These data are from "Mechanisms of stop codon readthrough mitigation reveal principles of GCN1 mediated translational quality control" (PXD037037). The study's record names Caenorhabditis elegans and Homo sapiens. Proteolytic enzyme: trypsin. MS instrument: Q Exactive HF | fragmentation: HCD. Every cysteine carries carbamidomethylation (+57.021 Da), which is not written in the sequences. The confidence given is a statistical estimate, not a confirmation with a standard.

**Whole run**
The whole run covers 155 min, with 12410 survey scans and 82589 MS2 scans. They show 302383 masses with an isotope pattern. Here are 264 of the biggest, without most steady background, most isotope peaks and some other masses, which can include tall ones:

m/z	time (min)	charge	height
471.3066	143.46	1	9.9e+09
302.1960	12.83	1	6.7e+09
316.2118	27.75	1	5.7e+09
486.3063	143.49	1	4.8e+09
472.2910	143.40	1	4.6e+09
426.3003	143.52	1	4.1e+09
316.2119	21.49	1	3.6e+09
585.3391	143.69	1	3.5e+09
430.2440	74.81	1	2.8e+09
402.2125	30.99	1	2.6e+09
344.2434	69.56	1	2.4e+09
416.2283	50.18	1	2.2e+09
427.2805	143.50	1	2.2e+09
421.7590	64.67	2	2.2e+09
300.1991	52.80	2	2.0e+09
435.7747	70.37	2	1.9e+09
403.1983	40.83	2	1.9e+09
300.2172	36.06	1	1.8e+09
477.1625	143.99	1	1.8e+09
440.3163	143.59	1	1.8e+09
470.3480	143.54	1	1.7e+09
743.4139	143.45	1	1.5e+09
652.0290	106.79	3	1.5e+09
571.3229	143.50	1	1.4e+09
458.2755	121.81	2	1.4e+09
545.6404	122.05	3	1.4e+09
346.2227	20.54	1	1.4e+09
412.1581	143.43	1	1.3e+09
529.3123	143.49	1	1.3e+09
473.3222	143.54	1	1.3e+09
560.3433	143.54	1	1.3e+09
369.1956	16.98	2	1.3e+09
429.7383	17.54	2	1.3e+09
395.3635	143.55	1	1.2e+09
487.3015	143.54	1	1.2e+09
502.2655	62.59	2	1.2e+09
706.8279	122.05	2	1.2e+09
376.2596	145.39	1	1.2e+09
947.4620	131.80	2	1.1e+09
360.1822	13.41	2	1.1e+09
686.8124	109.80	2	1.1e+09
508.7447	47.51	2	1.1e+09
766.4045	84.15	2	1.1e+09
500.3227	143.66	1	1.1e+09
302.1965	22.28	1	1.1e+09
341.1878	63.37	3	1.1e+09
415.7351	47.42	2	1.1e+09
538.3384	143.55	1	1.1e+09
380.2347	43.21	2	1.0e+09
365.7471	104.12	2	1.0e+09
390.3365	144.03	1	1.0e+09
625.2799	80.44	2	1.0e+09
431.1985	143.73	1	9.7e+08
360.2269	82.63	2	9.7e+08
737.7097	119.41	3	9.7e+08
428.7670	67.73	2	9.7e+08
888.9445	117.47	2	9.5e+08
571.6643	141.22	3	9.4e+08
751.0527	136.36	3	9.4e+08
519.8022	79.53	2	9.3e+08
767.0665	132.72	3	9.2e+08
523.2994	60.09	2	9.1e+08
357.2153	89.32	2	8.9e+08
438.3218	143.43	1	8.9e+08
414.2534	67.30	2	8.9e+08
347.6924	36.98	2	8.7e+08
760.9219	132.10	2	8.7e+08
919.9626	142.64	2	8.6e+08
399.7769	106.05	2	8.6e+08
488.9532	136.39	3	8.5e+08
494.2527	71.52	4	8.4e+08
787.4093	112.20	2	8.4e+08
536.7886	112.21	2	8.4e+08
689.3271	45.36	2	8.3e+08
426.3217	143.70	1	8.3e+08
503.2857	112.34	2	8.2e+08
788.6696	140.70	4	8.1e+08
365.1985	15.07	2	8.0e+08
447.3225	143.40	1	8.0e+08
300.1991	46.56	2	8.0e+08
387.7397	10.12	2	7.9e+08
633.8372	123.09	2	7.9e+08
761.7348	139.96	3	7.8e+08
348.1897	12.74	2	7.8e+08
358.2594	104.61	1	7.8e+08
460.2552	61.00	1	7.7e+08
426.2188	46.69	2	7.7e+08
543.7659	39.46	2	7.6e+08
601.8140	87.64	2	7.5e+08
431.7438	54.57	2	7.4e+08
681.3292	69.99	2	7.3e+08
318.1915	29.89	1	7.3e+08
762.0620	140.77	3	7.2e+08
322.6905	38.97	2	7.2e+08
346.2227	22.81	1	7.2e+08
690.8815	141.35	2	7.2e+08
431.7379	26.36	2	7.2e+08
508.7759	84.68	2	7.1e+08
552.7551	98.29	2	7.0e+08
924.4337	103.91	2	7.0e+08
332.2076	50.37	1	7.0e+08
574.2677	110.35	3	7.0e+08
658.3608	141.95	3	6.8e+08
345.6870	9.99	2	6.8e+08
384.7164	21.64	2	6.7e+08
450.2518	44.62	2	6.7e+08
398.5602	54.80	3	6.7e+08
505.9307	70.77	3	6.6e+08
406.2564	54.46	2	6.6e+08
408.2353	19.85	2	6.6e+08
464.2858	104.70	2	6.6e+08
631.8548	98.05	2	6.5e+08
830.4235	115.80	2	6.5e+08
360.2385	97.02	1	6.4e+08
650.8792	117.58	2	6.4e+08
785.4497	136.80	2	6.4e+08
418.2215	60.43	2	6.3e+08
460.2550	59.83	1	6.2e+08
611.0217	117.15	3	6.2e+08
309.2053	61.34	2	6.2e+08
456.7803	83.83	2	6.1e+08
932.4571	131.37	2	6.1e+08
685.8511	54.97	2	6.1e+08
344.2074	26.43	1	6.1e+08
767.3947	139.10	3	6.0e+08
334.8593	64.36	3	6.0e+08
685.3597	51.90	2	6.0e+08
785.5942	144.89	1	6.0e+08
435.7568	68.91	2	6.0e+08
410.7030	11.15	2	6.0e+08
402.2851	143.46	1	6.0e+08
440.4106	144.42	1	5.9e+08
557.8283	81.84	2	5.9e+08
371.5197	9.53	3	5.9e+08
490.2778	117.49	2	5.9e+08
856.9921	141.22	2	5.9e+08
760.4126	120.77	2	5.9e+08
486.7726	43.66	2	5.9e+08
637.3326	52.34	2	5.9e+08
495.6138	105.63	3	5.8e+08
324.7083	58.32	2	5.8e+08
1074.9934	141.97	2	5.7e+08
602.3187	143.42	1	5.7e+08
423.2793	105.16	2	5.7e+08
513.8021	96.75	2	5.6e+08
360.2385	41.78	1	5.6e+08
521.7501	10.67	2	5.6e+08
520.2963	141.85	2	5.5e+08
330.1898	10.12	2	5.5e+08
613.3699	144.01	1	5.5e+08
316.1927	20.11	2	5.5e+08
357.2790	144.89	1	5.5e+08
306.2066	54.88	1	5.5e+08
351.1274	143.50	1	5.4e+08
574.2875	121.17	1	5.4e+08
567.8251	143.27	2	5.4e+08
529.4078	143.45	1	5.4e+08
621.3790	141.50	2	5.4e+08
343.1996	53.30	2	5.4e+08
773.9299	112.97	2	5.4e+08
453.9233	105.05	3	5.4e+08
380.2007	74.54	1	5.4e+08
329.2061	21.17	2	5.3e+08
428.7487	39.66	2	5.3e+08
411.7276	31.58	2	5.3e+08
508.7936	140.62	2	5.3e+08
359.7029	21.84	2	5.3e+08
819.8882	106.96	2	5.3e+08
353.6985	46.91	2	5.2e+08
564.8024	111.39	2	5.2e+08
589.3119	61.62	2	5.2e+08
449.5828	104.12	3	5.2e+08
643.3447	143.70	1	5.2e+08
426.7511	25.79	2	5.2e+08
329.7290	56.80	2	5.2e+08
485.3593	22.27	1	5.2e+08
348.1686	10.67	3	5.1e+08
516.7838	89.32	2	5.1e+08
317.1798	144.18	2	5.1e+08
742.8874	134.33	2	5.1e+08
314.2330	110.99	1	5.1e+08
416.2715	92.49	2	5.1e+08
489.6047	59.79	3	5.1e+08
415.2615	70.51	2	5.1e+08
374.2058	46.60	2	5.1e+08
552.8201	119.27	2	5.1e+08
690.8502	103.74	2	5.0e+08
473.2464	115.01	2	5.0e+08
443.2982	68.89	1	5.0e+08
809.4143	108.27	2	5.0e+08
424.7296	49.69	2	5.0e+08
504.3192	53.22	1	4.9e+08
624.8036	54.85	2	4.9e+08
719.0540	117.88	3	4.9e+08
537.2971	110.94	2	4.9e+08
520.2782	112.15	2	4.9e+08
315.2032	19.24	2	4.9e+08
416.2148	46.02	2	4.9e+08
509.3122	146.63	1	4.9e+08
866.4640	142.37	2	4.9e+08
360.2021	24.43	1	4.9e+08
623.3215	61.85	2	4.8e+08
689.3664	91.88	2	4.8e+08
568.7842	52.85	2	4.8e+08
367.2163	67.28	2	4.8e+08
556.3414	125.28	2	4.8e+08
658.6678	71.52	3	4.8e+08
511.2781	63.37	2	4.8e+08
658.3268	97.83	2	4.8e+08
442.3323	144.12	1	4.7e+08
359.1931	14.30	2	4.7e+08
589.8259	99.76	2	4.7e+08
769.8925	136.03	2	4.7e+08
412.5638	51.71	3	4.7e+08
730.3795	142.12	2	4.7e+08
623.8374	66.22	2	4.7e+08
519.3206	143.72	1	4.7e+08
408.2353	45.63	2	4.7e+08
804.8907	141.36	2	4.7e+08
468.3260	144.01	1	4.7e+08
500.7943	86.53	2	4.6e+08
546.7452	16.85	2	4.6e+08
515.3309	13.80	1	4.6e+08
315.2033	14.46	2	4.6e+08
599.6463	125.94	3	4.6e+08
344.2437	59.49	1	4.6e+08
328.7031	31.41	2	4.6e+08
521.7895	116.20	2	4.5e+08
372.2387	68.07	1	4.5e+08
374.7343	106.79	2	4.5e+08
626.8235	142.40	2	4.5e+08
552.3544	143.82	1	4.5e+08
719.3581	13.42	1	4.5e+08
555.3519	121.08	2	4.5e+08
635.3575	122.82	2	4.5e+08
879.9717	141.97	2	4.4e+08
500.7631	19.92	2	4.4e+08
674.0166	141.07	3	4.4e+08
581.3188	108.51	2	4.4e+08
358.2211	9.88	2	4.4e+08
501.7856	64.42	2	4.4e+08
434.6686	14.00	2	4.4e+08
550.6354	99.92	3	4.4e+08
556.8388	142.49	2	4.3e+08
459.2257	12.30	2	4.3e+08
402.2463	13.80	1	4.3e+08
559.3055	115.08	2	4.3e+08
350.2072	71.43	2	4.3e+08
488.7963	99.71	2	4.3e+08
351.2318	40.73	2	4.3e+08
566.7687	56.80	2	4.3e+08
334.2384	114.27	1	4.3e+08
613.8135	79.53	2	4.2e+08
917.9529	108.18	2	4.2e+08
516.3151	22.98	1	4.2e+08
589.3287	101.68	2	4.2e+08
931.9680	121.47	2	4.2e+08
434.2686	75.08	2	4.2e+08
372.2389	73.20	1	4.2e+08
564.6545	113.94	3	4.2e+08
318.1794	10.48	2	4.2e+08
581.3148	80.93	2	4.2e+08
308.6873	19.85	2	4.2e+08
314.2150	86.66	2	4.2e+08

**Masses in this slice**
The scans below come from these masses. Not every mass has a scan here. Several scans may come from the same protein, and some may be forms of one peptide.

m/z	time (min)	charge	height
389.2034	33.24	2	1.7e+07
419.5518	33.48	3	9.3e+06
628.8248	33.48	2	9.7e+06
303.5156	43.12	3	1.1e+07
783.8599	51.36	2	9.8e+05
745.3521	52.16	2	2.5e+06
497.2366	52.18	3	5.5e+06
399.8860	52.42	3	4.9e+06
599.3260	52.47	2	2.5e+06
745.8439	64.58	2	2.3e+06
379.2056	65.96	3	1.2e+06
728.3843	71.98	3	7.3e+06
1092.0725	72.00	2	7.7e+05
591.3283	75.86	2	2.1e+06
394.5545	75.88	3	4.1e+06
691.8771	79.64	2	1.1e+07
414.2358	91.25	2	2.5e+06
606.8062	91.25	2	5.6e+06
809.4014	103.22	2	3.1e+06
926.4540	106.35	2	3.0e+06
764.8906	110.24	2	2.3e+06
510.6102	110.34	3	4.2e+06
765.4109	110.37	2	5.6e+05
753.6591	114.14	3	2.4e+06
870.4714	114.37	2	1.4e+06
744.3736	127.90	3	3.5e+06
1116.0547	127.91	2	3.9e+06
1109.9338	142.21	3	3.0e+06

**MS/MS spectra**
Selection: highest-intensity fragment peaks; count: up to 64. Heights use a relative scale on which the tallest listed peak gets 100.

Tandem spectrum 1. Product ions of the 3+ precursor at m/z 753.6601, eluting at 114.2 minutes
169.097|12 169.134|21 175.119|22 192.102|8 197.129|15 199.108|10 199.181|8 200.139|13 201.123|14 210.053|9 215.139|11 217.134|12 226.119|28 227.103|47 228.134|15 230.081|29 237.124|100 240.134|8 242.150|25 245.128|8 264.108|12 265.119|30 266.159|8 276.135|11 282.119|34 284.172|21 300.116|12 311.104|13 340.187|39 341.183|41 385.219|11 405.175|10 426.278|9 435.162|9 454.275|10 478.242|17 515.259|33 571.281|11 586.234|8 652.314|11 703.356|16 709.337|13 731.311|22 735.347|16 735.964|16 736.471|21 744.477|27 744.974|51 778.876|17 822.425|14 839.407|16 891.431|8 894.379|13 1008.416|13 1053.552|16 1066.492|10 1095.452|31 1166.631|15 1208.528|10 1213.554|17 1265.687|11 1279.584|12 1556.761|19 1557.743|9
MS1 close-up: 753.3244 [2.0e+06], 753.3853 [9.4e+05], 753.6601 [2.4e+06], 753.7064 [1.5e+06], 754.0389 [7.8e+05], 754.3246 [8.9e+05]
Explained peaks: y2 +HK at 284.172, y3 +T at 385.219, y5 +DA at 571.281, y6 +C at 731.311, y7 +Y at 894.379, y8 +N at 1008.416, y9 +S at 1095.452, y10 +L at 1208.528, y11 +A at 1279.584, b2 +TY at 265.119, y2-H2O at 266.159, a2 at 237.124, internal-FQE at 405.175, internal-YM(ox)FQ at 586.234
Putative peptide: TYYM(ox)FQEALSNYCDATHK as its M+1 isotope (99%)
Protein: SH3 domain-containing protein (CELE_F49E2.2, A6ZJ46)

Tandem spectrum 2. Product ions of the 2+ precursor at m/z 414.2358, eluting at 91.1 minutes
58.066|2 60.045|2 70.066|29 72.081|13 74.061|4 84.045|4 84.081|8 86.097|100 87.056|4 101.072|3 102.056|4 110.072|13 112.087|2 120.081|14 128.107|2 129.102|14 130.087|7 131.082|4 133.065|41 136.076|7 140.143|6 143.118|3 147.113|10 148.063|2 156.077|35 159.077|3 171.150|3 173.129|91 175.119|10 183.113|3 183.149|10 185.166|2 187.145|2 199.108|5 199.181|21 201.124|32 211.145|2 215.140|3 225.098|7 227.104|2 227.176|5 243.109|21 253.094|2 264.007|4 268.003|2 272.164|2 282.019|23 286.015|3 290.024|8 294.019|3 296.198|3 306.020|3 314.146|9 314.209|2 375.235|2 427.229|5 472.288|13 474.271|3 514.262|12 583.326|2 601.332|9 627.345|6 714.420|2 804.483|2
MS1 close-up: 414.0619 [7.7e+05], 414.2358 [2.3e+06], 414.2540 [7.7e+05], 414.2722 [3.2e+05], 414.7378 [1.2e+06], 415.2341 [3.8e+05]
Explained peaks: y1 +H at 156.077, y2 +S at 243.109, y3 +A at 314.146, y4 +L at 427.229, y5 +S at 514.262, y6 +L at 627.345, b2 +SL at 201.124, b3 +L at 314.209, y2-H2O at 225.098, b2-H2O at 183.113, b3-H2O at 296.198, a1 at 60.045, a2 at 173.129, internal-AS-CO at 131.082, internal-AS at 159.077, internal-LL-CO at 199.181, internal-LL at 227.176, immonium L/I at 86.097, immonium H at 110.072
Putative peptide: SLLSLASH (99%)
Protein: WD_REPEATS_REGION domain-containing protein (sec-31, G5EFY6)

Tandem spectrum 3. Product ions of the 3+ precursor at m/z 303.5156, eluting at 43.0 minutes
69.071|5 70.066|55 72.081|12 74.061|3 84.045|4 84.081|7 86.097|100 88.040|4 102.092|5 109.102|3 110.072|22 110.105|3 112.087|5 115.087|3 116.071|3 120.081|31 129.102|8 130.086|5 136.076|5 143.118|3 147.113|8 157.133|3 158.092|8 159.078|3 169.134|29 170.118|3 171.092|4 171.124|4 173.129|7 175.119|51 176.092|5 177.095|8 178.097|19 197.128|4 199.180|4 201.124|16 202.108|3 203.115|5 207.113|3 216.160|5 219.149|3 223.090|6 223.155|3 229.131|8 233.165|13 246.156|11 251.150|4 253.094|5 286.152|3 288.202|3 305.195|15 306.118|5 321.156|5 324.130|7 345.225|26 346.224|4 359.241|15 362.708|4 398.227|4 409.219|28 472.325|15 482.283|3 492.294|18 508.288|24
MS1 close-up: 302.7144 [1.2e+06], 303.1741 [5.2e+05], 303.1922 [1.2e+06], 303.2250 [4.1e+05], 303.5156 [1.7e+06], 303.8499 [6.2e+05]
Explained peaks: y1 +R at 175.119, y5 2+ at 305.195, y6 2+ +D at 362.708, y7 2+ +A at 398.227, y1-NH3 at 158.092, a2 at 157.133, immonium L/I at 86.097, immonium D at 88.040, immonium H at 110.072, immonium R-NH3 at 112.087
Putative peptide: LADILAHR (35%); else something unlisted (65%)
Protein: TPR_REGION domain-containing protein (ddl-3, Q9XW00), if the peptide is right

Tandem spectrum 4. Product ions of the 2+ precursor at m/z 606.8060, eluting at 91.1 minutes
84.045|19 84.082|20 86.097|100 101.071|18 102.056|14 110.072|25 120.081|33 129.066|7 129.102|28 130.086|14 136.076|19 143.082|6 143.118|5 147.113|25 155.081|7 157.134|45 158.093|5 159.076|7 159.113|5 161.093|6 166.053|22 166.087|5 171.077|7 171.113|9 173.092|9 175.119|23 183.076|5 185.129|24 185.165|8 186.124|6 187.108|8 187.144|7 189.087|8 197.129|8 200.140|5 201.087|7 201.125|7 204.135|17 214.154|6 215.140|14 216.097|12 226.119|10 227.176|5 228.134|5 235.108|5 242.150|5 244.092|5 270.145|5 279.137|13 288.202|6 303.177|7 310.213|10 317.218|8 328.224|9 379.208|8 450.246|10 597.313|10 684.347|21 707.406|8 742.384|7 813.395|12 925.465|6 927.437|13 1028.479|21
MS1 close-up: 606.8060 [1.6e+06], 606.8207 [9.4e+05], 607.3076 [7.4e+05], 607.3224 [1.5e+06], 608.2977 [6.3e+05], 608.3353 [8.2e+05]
Explained peaks: y1 +R at 175.119, y2 +Q at 303.177, y3 +F at 450.246, y4 +F at 597.313, y5 +S at 684.347, y6 +E at 813.395, y7 +N at 927.437, y8 +T at 1028.479, b2 +AL at 185.129, y1-NH3 at 158.093, a2 at 157.134, immonium E-H2O at 84.045, immonium L/I at 86.097, immonium Q at 101.071, immonium E at 102.056, immonium F at 120.081
Putative peptide: ALTNESFFQR (99%)
Protein: Large ribosomal subunit protein mL44 (mrpl-44, P34384)

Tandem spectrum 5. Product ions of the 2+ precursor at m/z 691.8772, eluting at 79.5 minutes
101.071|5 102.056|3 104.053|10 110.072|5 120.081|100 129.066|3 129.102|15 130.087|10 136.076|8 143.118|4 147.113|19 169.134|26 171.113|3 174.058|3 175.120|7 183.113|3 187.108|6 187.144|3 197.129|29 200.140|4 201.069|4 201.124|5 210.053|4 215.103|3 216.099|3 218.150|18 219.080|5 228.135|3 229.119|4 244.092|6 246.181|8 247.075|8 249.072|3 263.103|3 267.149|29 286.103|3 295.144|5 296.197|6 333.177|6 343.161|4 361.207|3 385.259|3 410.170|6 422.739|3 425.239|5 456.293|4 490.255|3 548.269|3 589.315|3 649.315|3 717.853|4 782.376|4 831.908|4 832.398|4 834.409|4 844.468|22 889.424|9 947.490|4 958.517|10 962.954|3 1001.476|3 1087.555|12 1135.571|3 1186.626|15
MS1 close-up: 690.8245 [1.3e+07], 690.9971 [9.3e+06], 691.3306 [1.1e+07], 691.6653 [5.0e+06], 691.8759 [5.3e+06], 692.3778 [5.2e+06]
Explained peaks: y1 +R at 175.120, y3 +PI at 385.259, y4 +A at 456.293, y7 +PQY at 844.468, y7 2+ at 422.739, y8 +N at 958.517, y9 +E at 1087.555, y10 +V at 1186.626, b2 +PV at 197.129, b3 +V at 296.197, b4 +E at 425.239, a2 at 169.134, internal-VEN at 343.161, immonium Q at 101.071, immonium E at 102.056, immonium Y at 136.076
Putative peptide: PVVENPQYAPIR (99%)
Protein: SH3 domain-containing protein (CELE_F49E2.2, A6ZJ46)

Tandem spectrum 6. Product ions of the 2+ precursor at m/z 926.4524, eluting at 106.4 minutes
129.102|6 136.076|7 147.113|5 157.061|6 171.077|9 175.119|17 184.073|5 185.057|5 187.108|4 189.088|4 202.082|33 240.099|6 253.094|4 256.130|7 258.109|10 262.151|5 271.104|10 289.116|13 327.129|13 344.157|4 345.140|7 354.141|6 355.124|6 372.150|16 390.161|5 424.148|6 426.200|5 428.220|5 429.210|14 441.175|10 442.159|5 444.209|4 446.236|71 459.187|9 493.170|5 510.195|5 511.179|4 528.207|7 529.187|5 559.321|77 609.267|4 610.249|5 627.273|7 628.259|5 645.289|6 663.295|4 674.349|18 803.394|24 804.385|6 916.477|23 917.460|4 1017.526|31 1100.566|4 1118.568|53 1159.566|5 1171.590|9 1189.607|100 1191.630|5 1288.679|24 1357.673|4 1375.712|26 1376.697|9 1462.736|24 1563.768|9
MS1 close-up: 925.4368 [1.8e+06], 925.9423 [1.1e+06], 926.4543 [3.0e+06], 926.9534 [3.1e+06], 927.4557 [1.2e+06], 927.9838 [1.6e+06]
Explained peaks: y1 +R at 175.119, y2 +S at 262.151, y4 +PS at 446.236, y5 +L at 559.321, y6 +D at 674.349, y7 +E at 803.394, y8 +L at 916.477, y9 +T at 1017.526, y10 +T at 1118.568, y11 +A at 1189.607, y12 +V at 1288.679, y13 +S at 1375.712, y14 +S at 1462.736, y15 +T at 1563.768, b2 +SN at 202.082, b3 +S at 289.116, b4 +T at 390.161, b7 +SSV at 663.295, y4-H2O at 428.220, y4-NH3 at 429.210, y10-H2O at 1100.566, y11-H2O at 1171.590, b2-H2O at 184.073, b2-NH3 at 185.057, b3-H2O at 271.104, b4-H2O at 372.150, b5-H2O at 459.187, b7-H2O at 645.289, internal-ST-H2O at 171.077, internal-SV at 187.108, internal-ST at 189.088
Putative peptide: SNSTSSVATTLEDLPSSR (99%)
Protein: SH3 domain-containing protein (CELE_F49E2.2, A6ZJ46)

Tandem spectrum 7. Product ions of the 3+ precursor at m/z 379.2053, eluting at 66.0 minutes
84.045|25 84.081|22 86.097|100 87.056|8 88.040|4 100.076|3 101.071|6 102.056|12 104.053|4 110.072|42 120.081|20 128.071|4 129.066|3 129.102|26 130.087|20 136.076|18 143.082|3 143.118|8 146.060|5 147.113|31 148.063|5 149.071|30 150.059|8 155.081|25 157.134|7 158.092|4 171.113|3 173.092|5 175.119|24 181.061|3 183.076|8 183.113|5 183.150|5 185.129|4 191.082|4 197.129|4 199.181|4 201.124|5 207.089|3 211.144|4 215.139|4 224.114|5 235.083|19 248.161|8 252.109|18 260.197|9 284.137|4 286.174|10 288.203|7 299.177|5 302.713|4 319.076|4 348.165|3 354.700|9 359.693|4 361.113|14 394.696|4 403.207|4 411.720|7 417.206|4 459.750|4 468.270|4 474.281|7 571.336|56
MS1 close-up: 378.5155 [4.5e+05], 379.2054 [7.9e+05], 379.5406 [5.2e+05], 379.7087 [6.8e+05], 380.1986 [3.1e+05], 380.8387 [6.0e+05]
Explained peaks: y1 +R at 175.119, y2 +I at 288.203, y3 +W at 474.281, y4 +P at 571.336, y4 2+ at 286.174, y5 2+ +H at 354.700, y6 2+ +N at 411.720, y7 2+ +L at 468.270, y1-NH3 at 158.092, y6-NH3 2+ at 403.207, y7-NH3 2+ at 459.750, b2-H2O at 183.076, a1 at 102.056, a2 at 173.092, internal-AL-CO at 157.134, internal-AL at 185.129, internal-NH-CO at 224.114, internal-NH at 252.109, internal-PW at 284.137, immonium E-H2O at 84.045, immonium L/I at 86.097, immonium N at 87.056, immonium H at 110.072
Putative peptide: EALNHPWIR (99%)
Protein: Cyclin-dependent kinase 12 (cdk-12, P46551)

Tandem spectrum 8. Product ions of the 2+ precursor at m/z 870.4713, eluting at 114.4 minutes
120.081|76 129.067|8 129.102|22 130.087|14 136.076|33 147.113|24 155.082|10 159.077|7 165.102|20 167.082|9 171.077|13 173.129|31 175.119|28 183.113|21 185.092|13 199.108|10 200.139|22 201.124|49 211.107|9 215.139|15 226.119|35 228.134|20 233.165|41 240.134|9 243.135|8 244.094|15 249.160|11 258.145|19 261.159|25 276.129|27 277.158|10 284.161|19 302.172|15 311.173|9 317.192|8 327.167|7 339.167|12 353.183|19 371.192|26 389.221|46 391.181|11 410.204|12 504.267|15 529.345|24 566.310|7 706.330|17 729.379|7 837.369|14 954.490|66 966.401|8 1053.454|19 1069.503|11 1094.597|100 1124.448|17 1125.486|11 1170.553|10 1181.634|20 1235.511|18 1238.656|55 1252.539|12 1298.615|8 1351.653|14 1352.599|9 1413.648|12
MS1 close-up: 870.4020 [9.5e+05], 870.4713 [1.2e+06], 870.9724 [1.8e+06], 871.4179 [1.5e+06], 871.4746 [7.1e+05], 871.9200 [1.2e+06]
Explained peaks: y1 +R at 175.119, y3 +AA at 317.192, y5 +VL at 529.345, y11 at 1094.597, y12 +S at 1181.634, y13 +G at 1238.656, b2 +SL at 201.124, b3 +T at 302.172, b2-H2O at 183.113, b3-H2O at 284.161, b4-H2O at 371.192, a2 at 173.129, internal-PGA at 226.119, internal-SLG-H2O at 240.134, internal-GAD at 244.094, internal-SLG at 258.145, internal-SPQP at 410.204
Putative peptide: SLTSLGSPQPGADVLAAR (90%)
Protein: WD_REPEATS_REGION domain-containing protein (sec-31, G5EFY6)

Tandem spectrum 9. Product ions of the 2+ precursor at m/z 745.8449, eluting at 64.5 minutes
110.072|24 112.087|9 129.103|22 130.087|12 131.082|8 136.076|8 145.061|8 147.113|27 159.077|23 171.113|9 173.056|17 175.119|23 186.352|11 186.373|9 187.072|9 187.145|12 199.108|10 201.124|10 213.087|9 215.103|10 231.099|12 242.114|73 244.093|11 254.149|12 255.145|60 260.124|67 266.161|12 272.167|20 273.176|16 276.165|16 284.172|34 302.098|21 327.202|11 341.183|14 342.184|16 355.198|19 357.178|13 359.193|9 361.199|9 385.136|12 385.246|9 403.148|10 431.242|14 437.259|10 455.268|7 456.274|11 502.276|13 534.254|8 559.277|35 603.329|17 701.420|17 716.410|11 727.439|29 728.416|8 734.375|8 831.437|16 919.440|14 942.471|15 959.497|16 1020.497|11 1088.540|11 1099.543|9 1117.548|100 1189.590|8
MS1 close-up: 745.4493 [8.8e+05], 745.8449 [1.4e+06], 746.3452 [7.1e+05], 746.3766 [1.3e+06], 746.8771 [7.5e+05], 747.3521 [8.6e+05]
Explained peaks: y1 +K at 147.113, y2 +H at 284.172, y3 +F at 431.242, y4 +A at 502.276, y5 +T at 603.329, y6 +I at 716.410, y7 +D at 831.437, y8 +Q at 959.497, y9 +E at 1088.540, y10 +T at 1189.590, b2 +N(deam)G at 173.056, b3 +E at 302.098, b4 +T at 403.148, y1-H2O at 129.103, y1-NH3 at 130.087, y2-H2O at 266.161, y8-NH3 at 942.471, b4-H2O at 385.136, a2 at 145.061, internal-QDI at 357.178, immonium H at 110.072
Putative peptide: N(deam)GETEQDITAFHK (98%)
Protein: SH3 domain-containing protein (CELE_F49E2.2, A6ZJ46)

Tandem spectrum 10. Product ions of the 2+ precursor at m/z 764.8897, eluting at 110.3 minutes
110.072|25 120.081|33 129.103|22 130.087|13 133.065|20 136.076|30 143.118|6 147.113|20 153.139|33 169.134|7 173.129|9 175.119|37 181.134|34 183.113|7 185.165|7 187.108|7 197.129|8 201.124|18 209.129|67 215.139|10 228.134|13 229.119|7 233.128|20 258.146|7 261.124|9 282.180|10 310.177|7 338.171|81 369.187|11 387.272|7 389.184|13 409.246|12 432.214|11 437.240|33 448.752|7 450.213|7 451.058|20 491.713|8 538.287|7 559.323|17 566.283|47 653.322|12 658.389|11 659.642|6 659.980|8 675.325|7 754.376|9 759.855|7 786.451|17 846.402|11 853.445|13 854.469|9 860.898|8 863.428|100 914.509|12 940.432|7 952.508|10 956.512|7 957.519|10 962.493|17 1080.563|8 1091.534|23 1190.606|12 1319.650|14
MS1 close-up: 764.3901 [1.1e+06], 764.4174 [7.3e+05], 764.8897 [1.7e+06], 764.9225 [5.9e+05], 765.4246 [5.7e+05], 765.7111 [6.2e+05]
Explained peaks: y1 +R at 175.119, y4 +DYI at 566.283, y5 +S at 653.322, y6 +T at 754.376, y7 +V at 853.445, y8 +V at 952.508, y9 +Q at 1080.563, a3 at 258.146, immonium Y at 136.076
Putative peptide: STPYQVVTSDYIR (99%)
Protein: SH3 domain-containing protein (CELE_F49E2.2, A6ZJ46)

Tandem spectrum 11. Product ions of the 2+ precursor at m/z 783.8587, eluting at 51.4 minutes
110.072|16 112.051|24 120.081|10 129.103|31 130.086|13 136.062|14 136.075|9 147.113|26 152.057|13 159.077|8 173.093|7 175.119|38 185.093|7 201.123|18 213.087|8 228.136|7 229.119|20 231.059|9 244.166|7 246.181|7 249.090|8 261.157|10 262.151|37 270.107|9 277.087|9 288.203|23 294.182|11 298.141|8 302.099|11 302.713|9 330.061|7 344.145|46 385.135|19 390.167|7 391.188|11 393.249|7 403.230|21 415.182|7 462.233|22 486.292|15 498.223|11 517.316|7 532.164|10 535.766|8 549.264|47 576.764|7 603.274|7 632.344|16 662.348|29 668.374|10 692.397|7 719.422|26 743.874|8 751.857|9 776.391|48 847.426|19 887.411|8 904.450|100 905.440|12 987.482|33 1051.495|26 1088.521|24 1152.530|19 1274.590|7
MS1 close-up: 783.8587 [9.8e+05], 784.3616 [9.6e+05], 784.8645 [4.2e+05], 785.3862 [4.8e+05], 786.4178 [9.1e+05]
Explained peaks: y1 +R at 175.119, y2 +S at 262.151, y4 +AE at 462.233, y5 +S at 549.264, y6 +L at 662.348, y7 +N at 776.391, y8 +A at 847.426, y9 +G at 904.450, y10 +M(ox) at 1051.495, y11 +T at 1152.530, y11 2+ at 576.764, b2 +ID at 229.119, b3 +D at 344.145, b4 +A at 415.182, y9-NH3 at 887.411, y10-CH4SO at 987.482, y13-CH4SO at 1274.590, b5-H2O at 498.223, a2 at 201.123, precursor-CH4SO 2+ at 751.857, internal-SA at 159.077, internal-AT at 173.093, internal-NL at 228.136, internal-DD at 231.059, internal-TM(ox) at 249.090, internal-DDA at 302.099
Putative peptide: IDDATM(ox)GANLSAESR (99%)
Protein: Sema domain-containing protein (plx-1, U4PRY7)

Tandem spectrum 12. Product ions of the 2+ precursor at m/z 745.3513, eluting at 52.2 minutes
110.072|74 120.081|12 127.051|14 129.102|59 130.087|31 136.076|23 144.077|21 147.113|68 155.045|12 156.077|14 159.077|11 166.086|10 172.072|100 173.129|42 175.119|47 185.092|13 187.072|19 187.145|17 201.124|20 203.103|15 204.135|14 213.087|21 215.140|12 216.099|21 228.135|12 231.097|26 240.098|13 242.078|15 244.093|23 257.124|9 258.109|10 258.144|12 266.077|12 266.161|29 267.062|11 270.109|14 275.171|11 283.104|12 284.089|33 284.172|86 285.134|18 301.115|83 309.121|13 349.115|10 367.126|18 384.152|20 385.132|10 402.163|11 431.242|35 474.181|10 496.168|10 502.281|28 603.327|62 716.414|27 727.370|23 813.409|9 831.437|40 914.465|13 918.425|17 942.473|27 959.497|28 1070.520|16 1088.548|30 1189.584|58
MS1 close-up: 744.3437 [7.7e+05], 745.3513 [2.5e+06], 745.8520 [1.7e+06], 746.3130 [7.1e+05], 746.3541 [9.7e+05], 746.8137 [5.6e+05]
Relative to scan 9, this peptide measures about 0.99 Da lighter. Recurring here: scan 9's y3, y4, y5, y6, y7, y8, y9 and y10. Moved by the same mass: that scan's b2 to 172.072, b3 to 301.115, b4 to 402.163.
Explained peaks: y1 +K at 147.113, y2 +H at 284.172, y3 +F at 431.242, y4 +A at 502.281, y5 +T at 603.327, y6 +I at 716.414, y7 +D at 831.437, y8 +Q at 959.497, y9 +E at 1088.548, y10 +T at 1189.584, b2 +NG at 172.072, b3 +E at 301.115, b4 +T at 402.163, y1-H2O at 129.102, y1-NH3 at 130.087, y2-H2O at 266.161, y8-NH3 at 942.473, y9-H2O at 1070.520, b2-NH3 at 155.045, b3-H2O at 283.104, b3-NH3 at 284.089, b4-H2O at 384.152, b4-NH3 at 385.132, a2 at 144.077, internal-GE-CO at 159.077, internal-GE at 187.072, internal-IT-CO at 187.145, internal-ET-CO at 203.103, internal-ET-H2O at 213.087, internal-IT at 215.140, internal-QD-CO at 216.099, internal-ET at 231.097, internal-EQ-H2O at 240.098, internal-QD at 244.093, internal-EQ at 258.109, internal-FH at 285.134, internal-TEQD at 474.181, immonium H at 110.072, immonium F at 120.081
Putative peptide: NGETEQDITAFHK (99%)
Protein: SH3 domain-containing protein (CELE_F49E2.2, A6ZJ46)

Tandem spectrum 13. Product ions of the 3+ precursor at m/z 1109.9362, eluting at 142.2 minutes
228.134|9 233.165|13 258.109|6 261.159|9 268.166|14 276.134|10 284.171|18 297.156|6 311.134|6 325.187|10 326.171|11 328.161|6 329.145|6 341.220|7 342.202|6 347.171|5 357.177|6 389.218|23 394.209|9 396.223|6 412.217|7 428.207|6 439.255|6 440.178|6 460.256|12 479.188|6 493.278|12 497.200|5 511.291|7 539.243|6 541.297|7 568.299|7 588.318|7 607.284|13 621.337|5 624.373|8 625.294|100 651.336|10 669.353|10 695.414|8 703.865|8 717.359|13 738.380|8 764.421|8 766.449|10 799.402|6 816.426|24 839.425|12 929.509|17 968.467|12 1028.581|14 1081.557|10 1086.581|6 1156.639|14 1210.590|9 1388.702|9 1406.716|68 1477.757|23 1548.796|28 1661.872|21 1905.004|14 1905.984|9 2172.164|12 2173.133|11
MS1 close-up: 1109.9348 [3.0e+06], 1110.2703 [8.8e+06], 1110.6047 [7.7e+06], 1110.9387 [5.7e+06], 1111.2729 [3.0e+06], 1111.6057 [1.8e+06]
Explained peaks: y2 +HK at 284.171, y5 +PED at 625.294, y6 +I at 738.380, y7 +T at 839.425, y8 +E at 968.467, y9 +I at 1081.557, y10 +E at 1210.590, y12 +PV at 1406.716, y12 2+ at 703.865, y13 +A at 1477.757, y14 +A at 1548.796, y15 +I at 1661.872, y18 +GSV at 1905.004, y21 +PAV at 2172.164, y21 2+ at 1086.581, b2 +LF at 261.159, b3 +Q at 389.218, b4 +A at 460.256, b5 +Q at 588.318, b6 +E at 717.359, b7 +V at 816.426, b8 +I at 929.509, b9 +V at 1028.581, b10 +Q at 1156.639, y5-H2O at 607.284, y12-H2O at 1388.702, b7-NH3 at 799.402, a2 at 233.165, internal-VQ at 228.134, internal-QE at 258.109, internal-PAV at 268.166, internal-FQ at 276.134, internal-QPA at 297.156, internal-AQE-H2O at 311.134, internal-VQP at 325.187, internal-PVE at 326.171, internal-QAQ at 328.161, internal-AQE at 329.145, internal-IVQ at 341.220, internal-EVI at 342.202, internal-FQA at 347.171, internal-QEV at 357.177, internal-VQPA at 396.223, internal-PAVGS at 412.217, internal-PVEI at 439.255, internal-PEDH at 479.188, internal-PAVGSV at 511.291, internal-PVEIE at 568.299
Putative peptide: LFQAQEVIVQPAVGSVIAAPVEIETIPEDHK (99%)
Protein: SH3 domain-containing protein (CELE_F49E2.2, A6ZJ46)

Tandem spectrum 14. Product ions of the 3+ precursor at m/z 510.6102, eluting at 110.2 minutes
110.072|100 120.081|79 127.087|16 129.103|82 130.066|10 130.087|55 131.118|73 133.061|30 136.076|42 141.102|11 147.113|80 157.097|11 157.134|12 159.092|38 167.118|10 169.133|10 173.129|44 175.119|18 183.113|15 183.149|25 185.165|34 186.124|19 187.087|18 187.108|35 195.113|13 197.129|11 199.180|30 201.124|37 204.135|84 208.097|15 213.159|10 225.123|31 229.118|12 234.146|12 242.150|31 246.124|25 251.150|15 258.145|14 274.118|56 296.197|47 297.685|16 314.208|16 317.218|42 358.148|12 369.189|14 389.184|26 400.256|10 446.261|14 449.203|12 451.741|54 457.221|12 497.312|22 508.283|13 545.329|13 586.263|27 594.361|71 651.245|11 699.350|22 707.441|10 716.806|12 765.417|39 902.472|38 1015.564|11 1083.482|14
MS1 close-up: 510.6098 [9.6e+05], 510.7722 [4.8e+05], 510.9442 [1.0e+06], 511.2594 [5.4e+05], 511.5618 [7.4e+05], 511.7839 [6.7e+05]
Explained peaks: y1 +K at 147.113, y2 +G at 204.135, y3 +I at 317.218, y4 +E at 446.261, y5 +V at 545.329, y8 +HGY at 902.472, y8 2+ at 451.741, y9 +I at 1015.564, y9 2+ at 508.283, b2 +LQ at 242.150, y1-H2O at 129.103, y1-NH3 at 130.087, y2-H2O at 186.124, y2-NH3 at 187.108, b2-NH3 at 225.123, internal-GYVE at 449.203, internal-HGYV at 457.221, immonium H at 110.072, immonium Y at 136.076, immonium W at 159.092
Putative peptide: LQSWIHGYVEIGK (99%)
Protein: SH3 domain-containing protein (CELE_F49E2.2, A6ZJ46)

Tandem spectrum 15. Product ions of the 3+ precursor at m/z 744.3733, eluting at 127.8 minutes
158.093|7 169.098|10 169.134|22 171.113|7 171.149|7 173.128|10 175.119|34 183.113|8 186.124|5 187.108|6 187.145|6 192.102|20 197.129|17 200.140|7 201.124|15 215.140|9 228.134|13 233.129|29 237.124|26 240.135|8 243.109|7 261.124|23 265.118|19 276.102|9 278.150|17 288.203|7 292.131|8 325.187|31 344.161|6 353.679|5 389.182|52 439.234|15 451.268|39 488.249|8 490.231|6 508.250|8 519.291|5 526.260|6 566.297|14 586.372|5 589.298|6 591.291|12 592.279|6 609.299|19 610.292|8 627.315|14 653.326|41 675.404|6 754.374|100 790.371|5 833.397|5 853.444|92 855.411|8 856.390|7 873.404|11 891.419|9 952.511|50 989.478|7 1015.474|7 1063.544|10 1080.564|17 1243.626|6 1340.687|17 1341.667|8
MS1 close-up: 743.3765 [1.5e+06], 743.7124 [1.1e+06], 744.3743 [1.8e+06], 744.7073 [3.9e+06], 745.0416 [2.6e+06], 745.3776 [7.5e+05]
Against scan 10, this peptide measures about 702.33 Da heavier. The peaks in common include scan 10's y1, y4, y5, y6, y7, y8 and y9.
Explained peaks: y1 +R at 175.119, y2 +I at 288.203, y3 +Y at 451.268, y4 +D at 566.297, y5 +S at 653.326, y6 +T at 754.374, y7 +V at 853.444, y8 +V at 952.511, y9 +Q at 1080.564, y10 +Y at 1243.626, y11 +P at 1340.687, b2 +YT at 265.118, b5 +PVQ at 589.298, b7 +NS at 790.371, b8 +T at 891.419, y1-NH3 at 158.093, y9-NH3 at 1063.544, b3-H2O at 344.161, b8-H2O at 873.404, a2 at 237.124, internal-PV-CO at 169.134, internal-VT-CO at 173.128, internal-VT-H2O at 183.113, internal-PV at 197.129, internal-VQ-CO at 200.140, internal-VT at 201.124, internal-VQ at 228.134, internal-PY-CO at 233.129, internal-QN at 243.109, internal-PY at 261.124, internal-YQ at 292.131, internal-PVQ at 325.187, internal-PYQ at 389.182, internal-PVQN at 439.234, internal-PYQV at 488.249, internal-TPYQ at 490.231, internal-PVQNS at 526.260
Putative peptide: YTPVQNSTPYQVVTSDYIR (99%)
Protein: SH3 domain-containing protein (CELE_F49E2.2, A6ZJ46)

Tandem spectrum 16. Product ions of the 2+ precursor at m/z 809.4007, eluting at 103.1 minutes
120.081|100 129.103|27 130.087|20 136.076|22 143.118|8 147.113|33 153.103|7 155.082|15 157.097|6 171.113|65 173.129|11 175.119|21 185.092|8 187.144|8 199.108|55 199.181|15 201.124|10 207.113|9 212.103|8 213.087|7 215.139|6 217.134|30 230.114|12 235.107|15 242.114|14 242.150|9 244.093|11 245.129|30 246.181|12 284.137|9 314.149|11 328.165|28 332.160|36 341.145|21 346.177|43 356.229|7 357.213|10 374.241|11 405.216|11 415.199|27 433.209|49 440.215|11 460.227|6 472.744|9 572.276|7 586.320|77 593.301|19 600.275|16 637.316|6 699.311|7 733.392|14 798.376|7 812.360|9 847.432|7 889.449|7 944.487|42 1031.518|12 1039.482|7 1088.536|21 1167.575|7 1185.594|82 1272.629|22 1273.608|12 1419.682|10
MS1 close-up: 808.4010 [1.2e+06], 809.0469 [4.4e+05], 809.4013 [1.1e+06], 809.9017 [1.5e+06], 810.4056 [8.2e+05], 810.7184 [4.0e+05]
Explained peaks: y1 +K at 147.113, y2 +V at 246.181, y3 +Q at 374.241, y5 +PD at 586.320, y6 +F at 733.392, y7 +N at 847.432, y8 +P at 944.487, y8 2+ at 472.744, y9 +S at 1031.518, y10 +G at 1088.536, y11 +P at 1185.594, y11 2+ at 593.301, y12 +S at 1272.629, y13 +F at 1419.682, b2 +TP at 199.108, b3 +F at 346.177, b4 +S at 433.209, y1-H2O at 129.103, y1-NH3 at 130.087, y3-H2O at 356.229, y3-NH3 at 357.213, y11-H2O at 1167.575, b3-H2O at 328.165, b4-H2O at 415.199, a2 at 171.113, a4 at 405.216, internal-PG at 155.082, internal-SP-CO at 157.097, internal-SP at 185.092, internal-FS-CO at 207.113, internal-PN at 212.103, internal-PD at 213.087, internal-PF-CO at 217.134, internal-FS at 235.107, internal-SPG at 242.114, internal-DQ at 244.093, internal-PF at 245.129, internal-PFS-H2O at 314.149, internal-PFS at 332.160, internal-PDQ at 341.145, internal-PDQV at 440.215, internal-PGSPNF at 600.275, internal-PNFPDQ at 699.311, immonium F at 120.081
Putative peptide: TPFSPGSPNFPDQVK (99%)
Protein: WD_REPEATS_REGION domain-containing protein (sec-31, G5EFY6)

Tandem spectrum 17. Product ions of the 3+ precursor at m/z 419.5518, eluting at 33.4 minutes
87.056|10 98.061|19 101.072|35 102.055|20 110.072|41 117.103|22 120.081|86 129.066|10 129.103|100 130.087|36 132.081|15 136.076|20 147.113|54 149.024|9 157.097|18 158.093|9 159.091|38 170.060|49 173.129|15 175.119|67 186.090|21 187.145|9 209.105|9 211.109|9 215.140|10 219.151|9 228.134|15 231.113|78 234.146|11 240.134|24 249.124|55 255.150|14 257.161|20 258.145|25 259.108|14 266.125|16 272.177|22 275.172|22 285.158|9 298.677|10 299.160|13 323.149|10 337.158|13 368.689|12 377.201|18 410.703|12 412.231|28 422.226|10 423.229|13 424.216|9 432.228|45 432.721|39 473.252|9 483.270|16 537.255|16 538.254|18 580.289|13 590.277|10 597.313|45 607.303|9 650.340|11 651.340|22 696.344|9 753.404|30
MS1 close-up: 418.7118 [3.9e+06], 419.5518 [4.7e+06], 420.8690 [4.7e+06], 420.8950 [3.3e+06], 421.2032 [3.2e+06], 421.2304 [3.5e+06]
Explained peaks: y1 +K at 147.113, y2 +Q at 275.172, y3 +H at 412.231, y4 +A at 483.270, y5 +N at 597.313, y5 2+ at 299.160, y7 +GV at 753.404, y7 2+ at 377.201, y1-H2O at 129.103, y1-NH3 at 130.087, y2-H2O at 257.161, y2-NH3 at 258.145, y5-NH3 at 580.289, y7-NH3 2+ at 368.689, y8-NH3 2+ at 432.721, b2-H2O at 259.108, a1 at 102.055, a2 at 249.124, internal-VQG at 285.158, internal-NAH at 323.149, internal-FVQG at 432.228, immonium N at 87.056, immonium Q at 101.072, immonium H at 110.072, immonium F at 120.081
Putative peptide: EFVQGVNAHQK (99%)
Protein: SH3 domain-containing protein (CELE_F49E2.2, A6ZJ46)

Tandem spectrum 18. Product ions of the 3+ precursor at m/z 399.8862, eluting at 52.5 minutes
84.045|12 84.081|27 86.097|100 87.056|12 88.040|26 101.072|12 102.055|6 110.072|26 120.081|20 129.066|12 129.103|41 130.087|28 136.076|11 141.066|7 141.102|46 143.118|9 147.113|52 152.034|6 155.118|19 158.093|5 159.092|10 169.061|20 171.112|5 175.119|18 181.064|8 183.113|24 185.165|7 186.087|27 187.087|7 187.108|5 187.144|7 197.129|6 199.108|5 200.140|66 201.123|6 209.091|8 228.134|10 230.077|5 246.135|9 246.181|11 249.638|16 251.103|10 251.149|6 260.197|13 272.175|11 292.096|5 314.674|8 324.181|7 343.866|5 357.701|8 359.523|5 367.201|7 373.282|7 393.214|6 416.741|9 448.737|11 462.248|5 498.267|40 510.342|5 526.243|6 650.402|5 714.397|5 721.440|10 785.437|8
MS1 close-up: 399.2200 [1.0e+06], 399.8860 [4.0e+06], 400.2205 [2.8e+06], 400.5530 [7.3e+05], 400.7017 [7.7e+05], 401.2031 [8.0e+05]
Explained peaks: y1 +K at 147.113, y2 +L at 260.197, y3 +L at 373.282, y3 2+ at 187.144, y4 +H at 510.342, y6 +GM(ox) at 714.397, y6 2+ at 357.701, y7 +A at 785.437, b2 +NL at 228.134, y1-H2O at 129.103, y1-NH3 at 130.087, y6-CH4SO at 650.402, y7-CH4SO at 721.440, y8-NH3 2+ at 448.737, a1 at 87.056, a2 at 200.140, immonium Q-NH3 at 84.045, immonium K-NH3 at 84.081, immonium L/I at 86.097, immonium Q at 101.072, immonium H at 110.072
Putative peptide: NLGQAGM(ox)HLLK (99%)
Protein: SH3 domain-containing protein (CELE_F49E2.2, A6ZJ46)

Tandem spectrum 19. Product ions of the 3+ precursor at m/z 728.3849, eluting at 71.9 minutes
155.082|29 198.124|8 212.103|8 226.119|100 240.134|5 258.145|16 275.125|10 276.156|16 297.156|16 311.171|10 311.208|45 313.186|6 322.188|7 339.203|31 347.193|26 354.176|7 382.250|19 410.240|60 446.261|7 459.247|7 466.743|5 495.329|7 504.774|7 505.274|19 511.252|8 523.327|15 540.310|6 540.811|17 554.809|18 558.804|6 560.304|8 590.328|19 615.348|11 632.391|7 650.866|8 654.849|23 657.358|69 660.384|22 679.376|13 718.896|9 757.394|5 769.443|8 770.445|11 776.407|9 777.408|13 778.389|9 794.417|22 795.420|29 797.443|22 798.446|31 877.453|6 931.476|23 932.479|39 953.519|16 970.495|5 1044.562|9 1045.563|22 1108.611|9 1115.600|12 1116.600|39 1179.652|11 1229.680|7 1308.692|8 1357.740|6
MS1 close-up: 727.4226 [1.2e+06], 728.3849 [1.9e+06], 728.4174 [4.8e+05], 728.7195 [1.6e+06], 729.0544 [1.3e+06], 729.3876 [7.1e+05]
Explained peaks: y8 at 757.394, y10 +PV at 953.519, b7 at 778.389, b8 +V at 877.453
Putative peptide: HNVVAEQVPQQPVNSAPGGVR (60%); else something unlisted (40%)
Protein: SH3 domain-containing protein (CELE_F49E2.2, A6ZJ46), if the peptide is right

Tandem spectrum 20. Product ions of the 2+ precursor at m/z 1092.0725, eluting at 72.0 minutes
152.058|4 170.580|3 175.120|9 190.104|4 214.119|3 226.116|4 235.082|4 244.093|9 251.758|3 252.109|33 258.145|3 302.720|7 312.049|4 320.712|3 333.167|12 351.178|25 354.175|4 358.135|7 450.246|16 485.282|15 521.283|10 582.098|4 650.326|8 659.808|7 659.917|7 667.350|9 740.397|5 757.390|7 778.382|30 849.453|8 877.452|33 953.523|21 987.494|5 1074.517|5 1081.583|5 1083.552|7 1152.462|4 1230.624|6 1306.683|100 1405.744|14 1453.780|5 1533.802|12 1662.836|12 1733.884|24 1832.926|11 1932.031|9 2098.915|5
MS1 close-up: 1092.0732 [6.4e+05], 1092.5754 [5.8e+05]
Explained peaks: y1 +R at 175.120, y5 at 485.282, y8 +NSA at 757.390, y10 +PV at 953.523, y11 +Q at 1081.583, y13 +PQ at 1306.683, y14 +V at 1405.744, y15 +Q at 1533.802, y16 +E at 1662.836, y17 +A at 1733.884, y19 +VV at 1932.031, b2 +HN at 252.109, b3 +V at 351.178, b4 +V at 450.246, b5 +A at 521.283, b6 +E at 650.326, b7 +Q at 778.382, b8 +V at 877.452, b11 +PQQ at 1230.624, b2-NH3 at 235.082, b3-H2O at 333.167, a8 at 849.453, precursor-NH3 2+ at 1083.552, internal-NV at 214.119, internal-PQ at 226.116, internal-PQQ at 354.175
Putative peptide: HNVVAEQVPQQPVNSAPGGVR (99%)
Protein: SH3 domain-containing protein (CELE_F49E2.2, A6ZJ46)

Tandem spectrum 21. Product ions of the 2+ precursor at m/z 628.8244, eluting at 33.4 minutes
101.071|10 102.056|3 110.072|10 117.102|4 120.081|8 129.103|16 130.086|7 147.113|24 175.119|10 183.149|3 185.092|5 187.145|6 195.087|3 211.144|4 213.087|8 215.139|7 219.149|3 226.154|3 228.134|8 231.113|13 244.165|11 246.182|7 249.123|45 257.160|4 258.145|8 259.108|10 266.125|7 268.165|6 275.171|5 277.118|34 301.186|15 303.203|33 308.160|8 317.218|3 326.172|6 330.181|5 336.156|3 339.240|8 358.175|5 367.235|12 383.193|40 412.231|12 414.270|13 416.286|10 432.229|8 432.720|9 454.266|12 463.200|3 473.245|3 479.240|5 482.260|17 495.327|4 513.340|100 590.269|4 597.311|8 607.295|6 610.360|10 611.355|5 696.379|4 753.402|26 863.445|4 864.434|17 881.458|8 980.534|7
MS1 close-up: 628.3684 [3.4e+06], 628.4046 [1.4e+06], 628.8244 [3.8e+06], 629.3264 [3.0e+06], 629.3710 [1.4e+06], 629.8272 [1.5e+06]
The same neutral mass as scan 17, in a different charge state and at about the same time. Recurring here: that scan's y1, y2, y3, y5 and y7.
Explained peaks: y1 +K at 147.113, y2 +Q at 275.171, y3 +H at 412.231, y5 +NA at 597.311, y6 +V at 696.379, y7 +G at 753.402, y8 +Q at 881.458, y9 +V at 980.534, b2 +EF at 277.118, y1-H2O at 129.103, y1-NH3 at 130.086, y2-H2O at 257.160, y2-NH3 at 258.145, y8-NH3 at 864.434, y8-NH3 2+ at 432.720, b2-H2O at 259.108, b3-H2O at 358.175, a1 at 102.056, a2 at 249.123, immonium Q at 101.071, immonium H at 110.072, immonium F at 120.081
Putative peptide: EFVQGVNAHQK (99%)
Protein: SH3 domain-containing protein (CELE_F49E2.2, A6ZJ46)

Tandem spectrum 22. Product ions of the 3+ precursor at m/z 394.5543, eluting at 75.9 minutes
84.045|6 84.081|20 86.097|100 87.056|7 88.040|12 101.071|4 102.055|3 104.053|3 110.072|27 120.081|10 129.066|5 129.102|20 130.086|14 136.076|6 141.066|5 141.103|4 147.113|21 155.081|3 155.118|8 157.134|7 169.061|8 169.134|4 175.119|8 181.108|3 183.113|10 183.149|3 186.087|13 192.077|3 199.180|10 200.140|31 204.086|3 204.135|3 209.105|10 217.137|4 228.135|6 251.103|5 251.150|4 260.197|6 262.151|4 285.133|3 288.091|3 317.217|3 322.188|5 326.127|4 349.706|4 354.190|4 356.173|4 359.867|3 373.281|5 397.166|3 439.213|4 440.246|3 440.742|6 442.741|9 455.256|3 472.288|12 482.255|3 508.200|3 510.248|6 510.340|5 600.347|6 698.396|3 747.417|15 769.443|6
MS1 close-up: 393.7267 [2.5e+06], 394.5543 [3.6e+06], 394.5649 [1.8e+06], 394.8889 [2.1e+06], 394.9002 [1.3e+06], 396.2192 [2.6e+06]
Compared with scan 18, this peptide measures about 16.00 Da lighter. Recurring here: that scan's b2, y1, y2, y3 and y4. Shifted by that mass, divided by the ion's charge: that scan's y6 to 698.396, y6 2+ to 349.706, y7 to 769.443.
Explained peaks: y1 +K at 147.113, y2 +L at 260.197, y3 +L at 373.281, y4 +H at 510.340, y6 +GM at 698.396, y6 2+ at 349.706, y7 +A at 769.443, b2 +NL at 228.135, y1-H2O at 129.102, y1-NH3 at 130.086, y8-NH3 2+ at 440.742, a1 at 87.056, a2 at 200.140, internal-AG at 129.066, internal-GQ at 186.087, internal-HL at 251.150, internal-GMH at 326.127, internal-AGMH at 397.166, internal-GMHL at 439.213, immonium Q-NH3 at 84.045, immonium K-NH3 at 84.081, immonium L/I at 86.097, immonium Q at 101.071, immonium M at 104.053, immonium H at 110.072
Putative peptide: NLGQAGMHLLK (99%)
Protein: SH3 domain-containing protein (CELE_F49E2.2, A6ZJ46)

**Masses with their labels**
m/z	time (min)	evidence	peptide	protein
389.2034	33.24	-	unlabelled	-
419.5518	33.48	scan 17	EFVQGVNAHQK	SH3 domain-containing protein (A6ZJ46)
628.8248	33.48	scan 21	EFVQGVNAHQK	SH3 domain-containing protein (A6ZJ46)
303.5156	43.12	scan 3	LADILAHR (only a guess)	ddl-3, if the peptide is right
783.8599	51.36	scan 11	IDDATM(ox)GANLSAESR	plx-1
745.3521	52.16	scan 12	NGETEQDITAFHK	SH3 domain-containing protein (A6ZJ46)
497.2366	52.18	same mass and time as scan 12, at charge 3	NGETEQDITAFHK	SH3 domain-containing protein (A6ZJ46)
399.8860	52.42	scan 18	NLGQAGM(ox)HLLK	SH3 domain-containing protein (A6ZJ46)
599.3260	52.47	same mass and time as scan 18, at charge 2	NLGQAGM(ox)HLLK	SH3 domain-containing protein (A6ZJ46)
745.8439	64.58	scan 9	N(deam)GETEQDITAFHK	SH3 domain-containing protein (A6ZJ46)
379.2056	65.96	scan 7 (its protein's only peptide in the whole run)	EALNHPWIR	cdk-12 (rests on one peptide)
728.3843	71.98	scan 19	HNVVAEQVPQQPVNSAPGGVR (uncertain)	SH3 domain-containing protein (A6ZJ46), if the peptide is right
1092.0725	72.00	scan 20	HNVVAEQVPQQPVNSAPGGVR	SH3 domain-containing protein (A6ZJ46)
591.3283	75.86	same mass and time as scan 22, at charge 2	NLGQAGMHLLK	SH3 domain-containing protein (A6ZJ46)
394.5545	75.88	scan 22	NLGQAGMHLLK	SH3 domain-containing protein (A6ZJ46)
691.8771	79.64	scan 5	PVVENPQYAPIR	SH3 domain-containing protein (A6ZJ46)
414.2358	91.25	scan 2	SLLSLASH	sec-31
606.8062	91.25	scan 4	ALTNESFFQR	mrpl-44
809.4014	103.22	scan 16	TPFSPGSPNFPDQVK	sec-31
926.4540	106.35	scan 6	SNSTSSVATTLEDLPSSR	SH3 domain-containing protein (A6ZJ46)
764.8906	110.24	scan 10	STPYQVVTSDYIR	SH3 domain-containing protein (A6ZJ46)
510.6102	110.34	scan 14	LQSWIHGYVEIGK	SH3 domain-containing protein (A6ZJ46)
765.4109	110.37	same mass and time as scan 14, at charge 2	LQSWIHGYVEIGK	SH3 domain-containing protein (A6ZJ46)
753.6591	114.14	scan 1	TYYM(ox)FQEALSNYCDATHK as its M+1 isotope	SH3 domain-containing protein (A6ZJ46)
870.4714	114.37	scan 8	SLTSLGSPQPGADVLAAR	sec-31
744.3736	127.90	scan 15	YTPVQNSTPYQVVTSDYIR	SH3 domain-containing protein (A6ZJ46)
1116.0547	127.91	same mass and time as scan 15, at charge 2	YTPVQNSTPYQVVTSDYIR	SH3 domain-containing protein (A6ZJ46)
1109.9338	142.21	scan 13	LFQAQEVIVQPAVGSVIAAPVEIETIPEDHK	SH3 domain-containing protein (A6ZJ46)

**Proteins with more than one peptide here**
- Scans 1, 5, 6, 9, 10, 12, 13, 14, 15, 17, 18, 20, 21 and 22: 11 peptides of SH3 domain-containing protein (CELE_F49E2.2, A6ZJ46). These scans cover residues 92-120, 145-155, 197-209, 230-273, 308-325, 368-379, 397-417 and 444-462 of its 576 residues. Scan 19 may belong here too.
- Scans 2, 8 and 16: 3 peptides of WD_REPEATS_REGION domain-containing protein (sec-31, G5EFY6). These scans cover residues 155-169, 329-346 and 1076-1083 of its 1083 residues.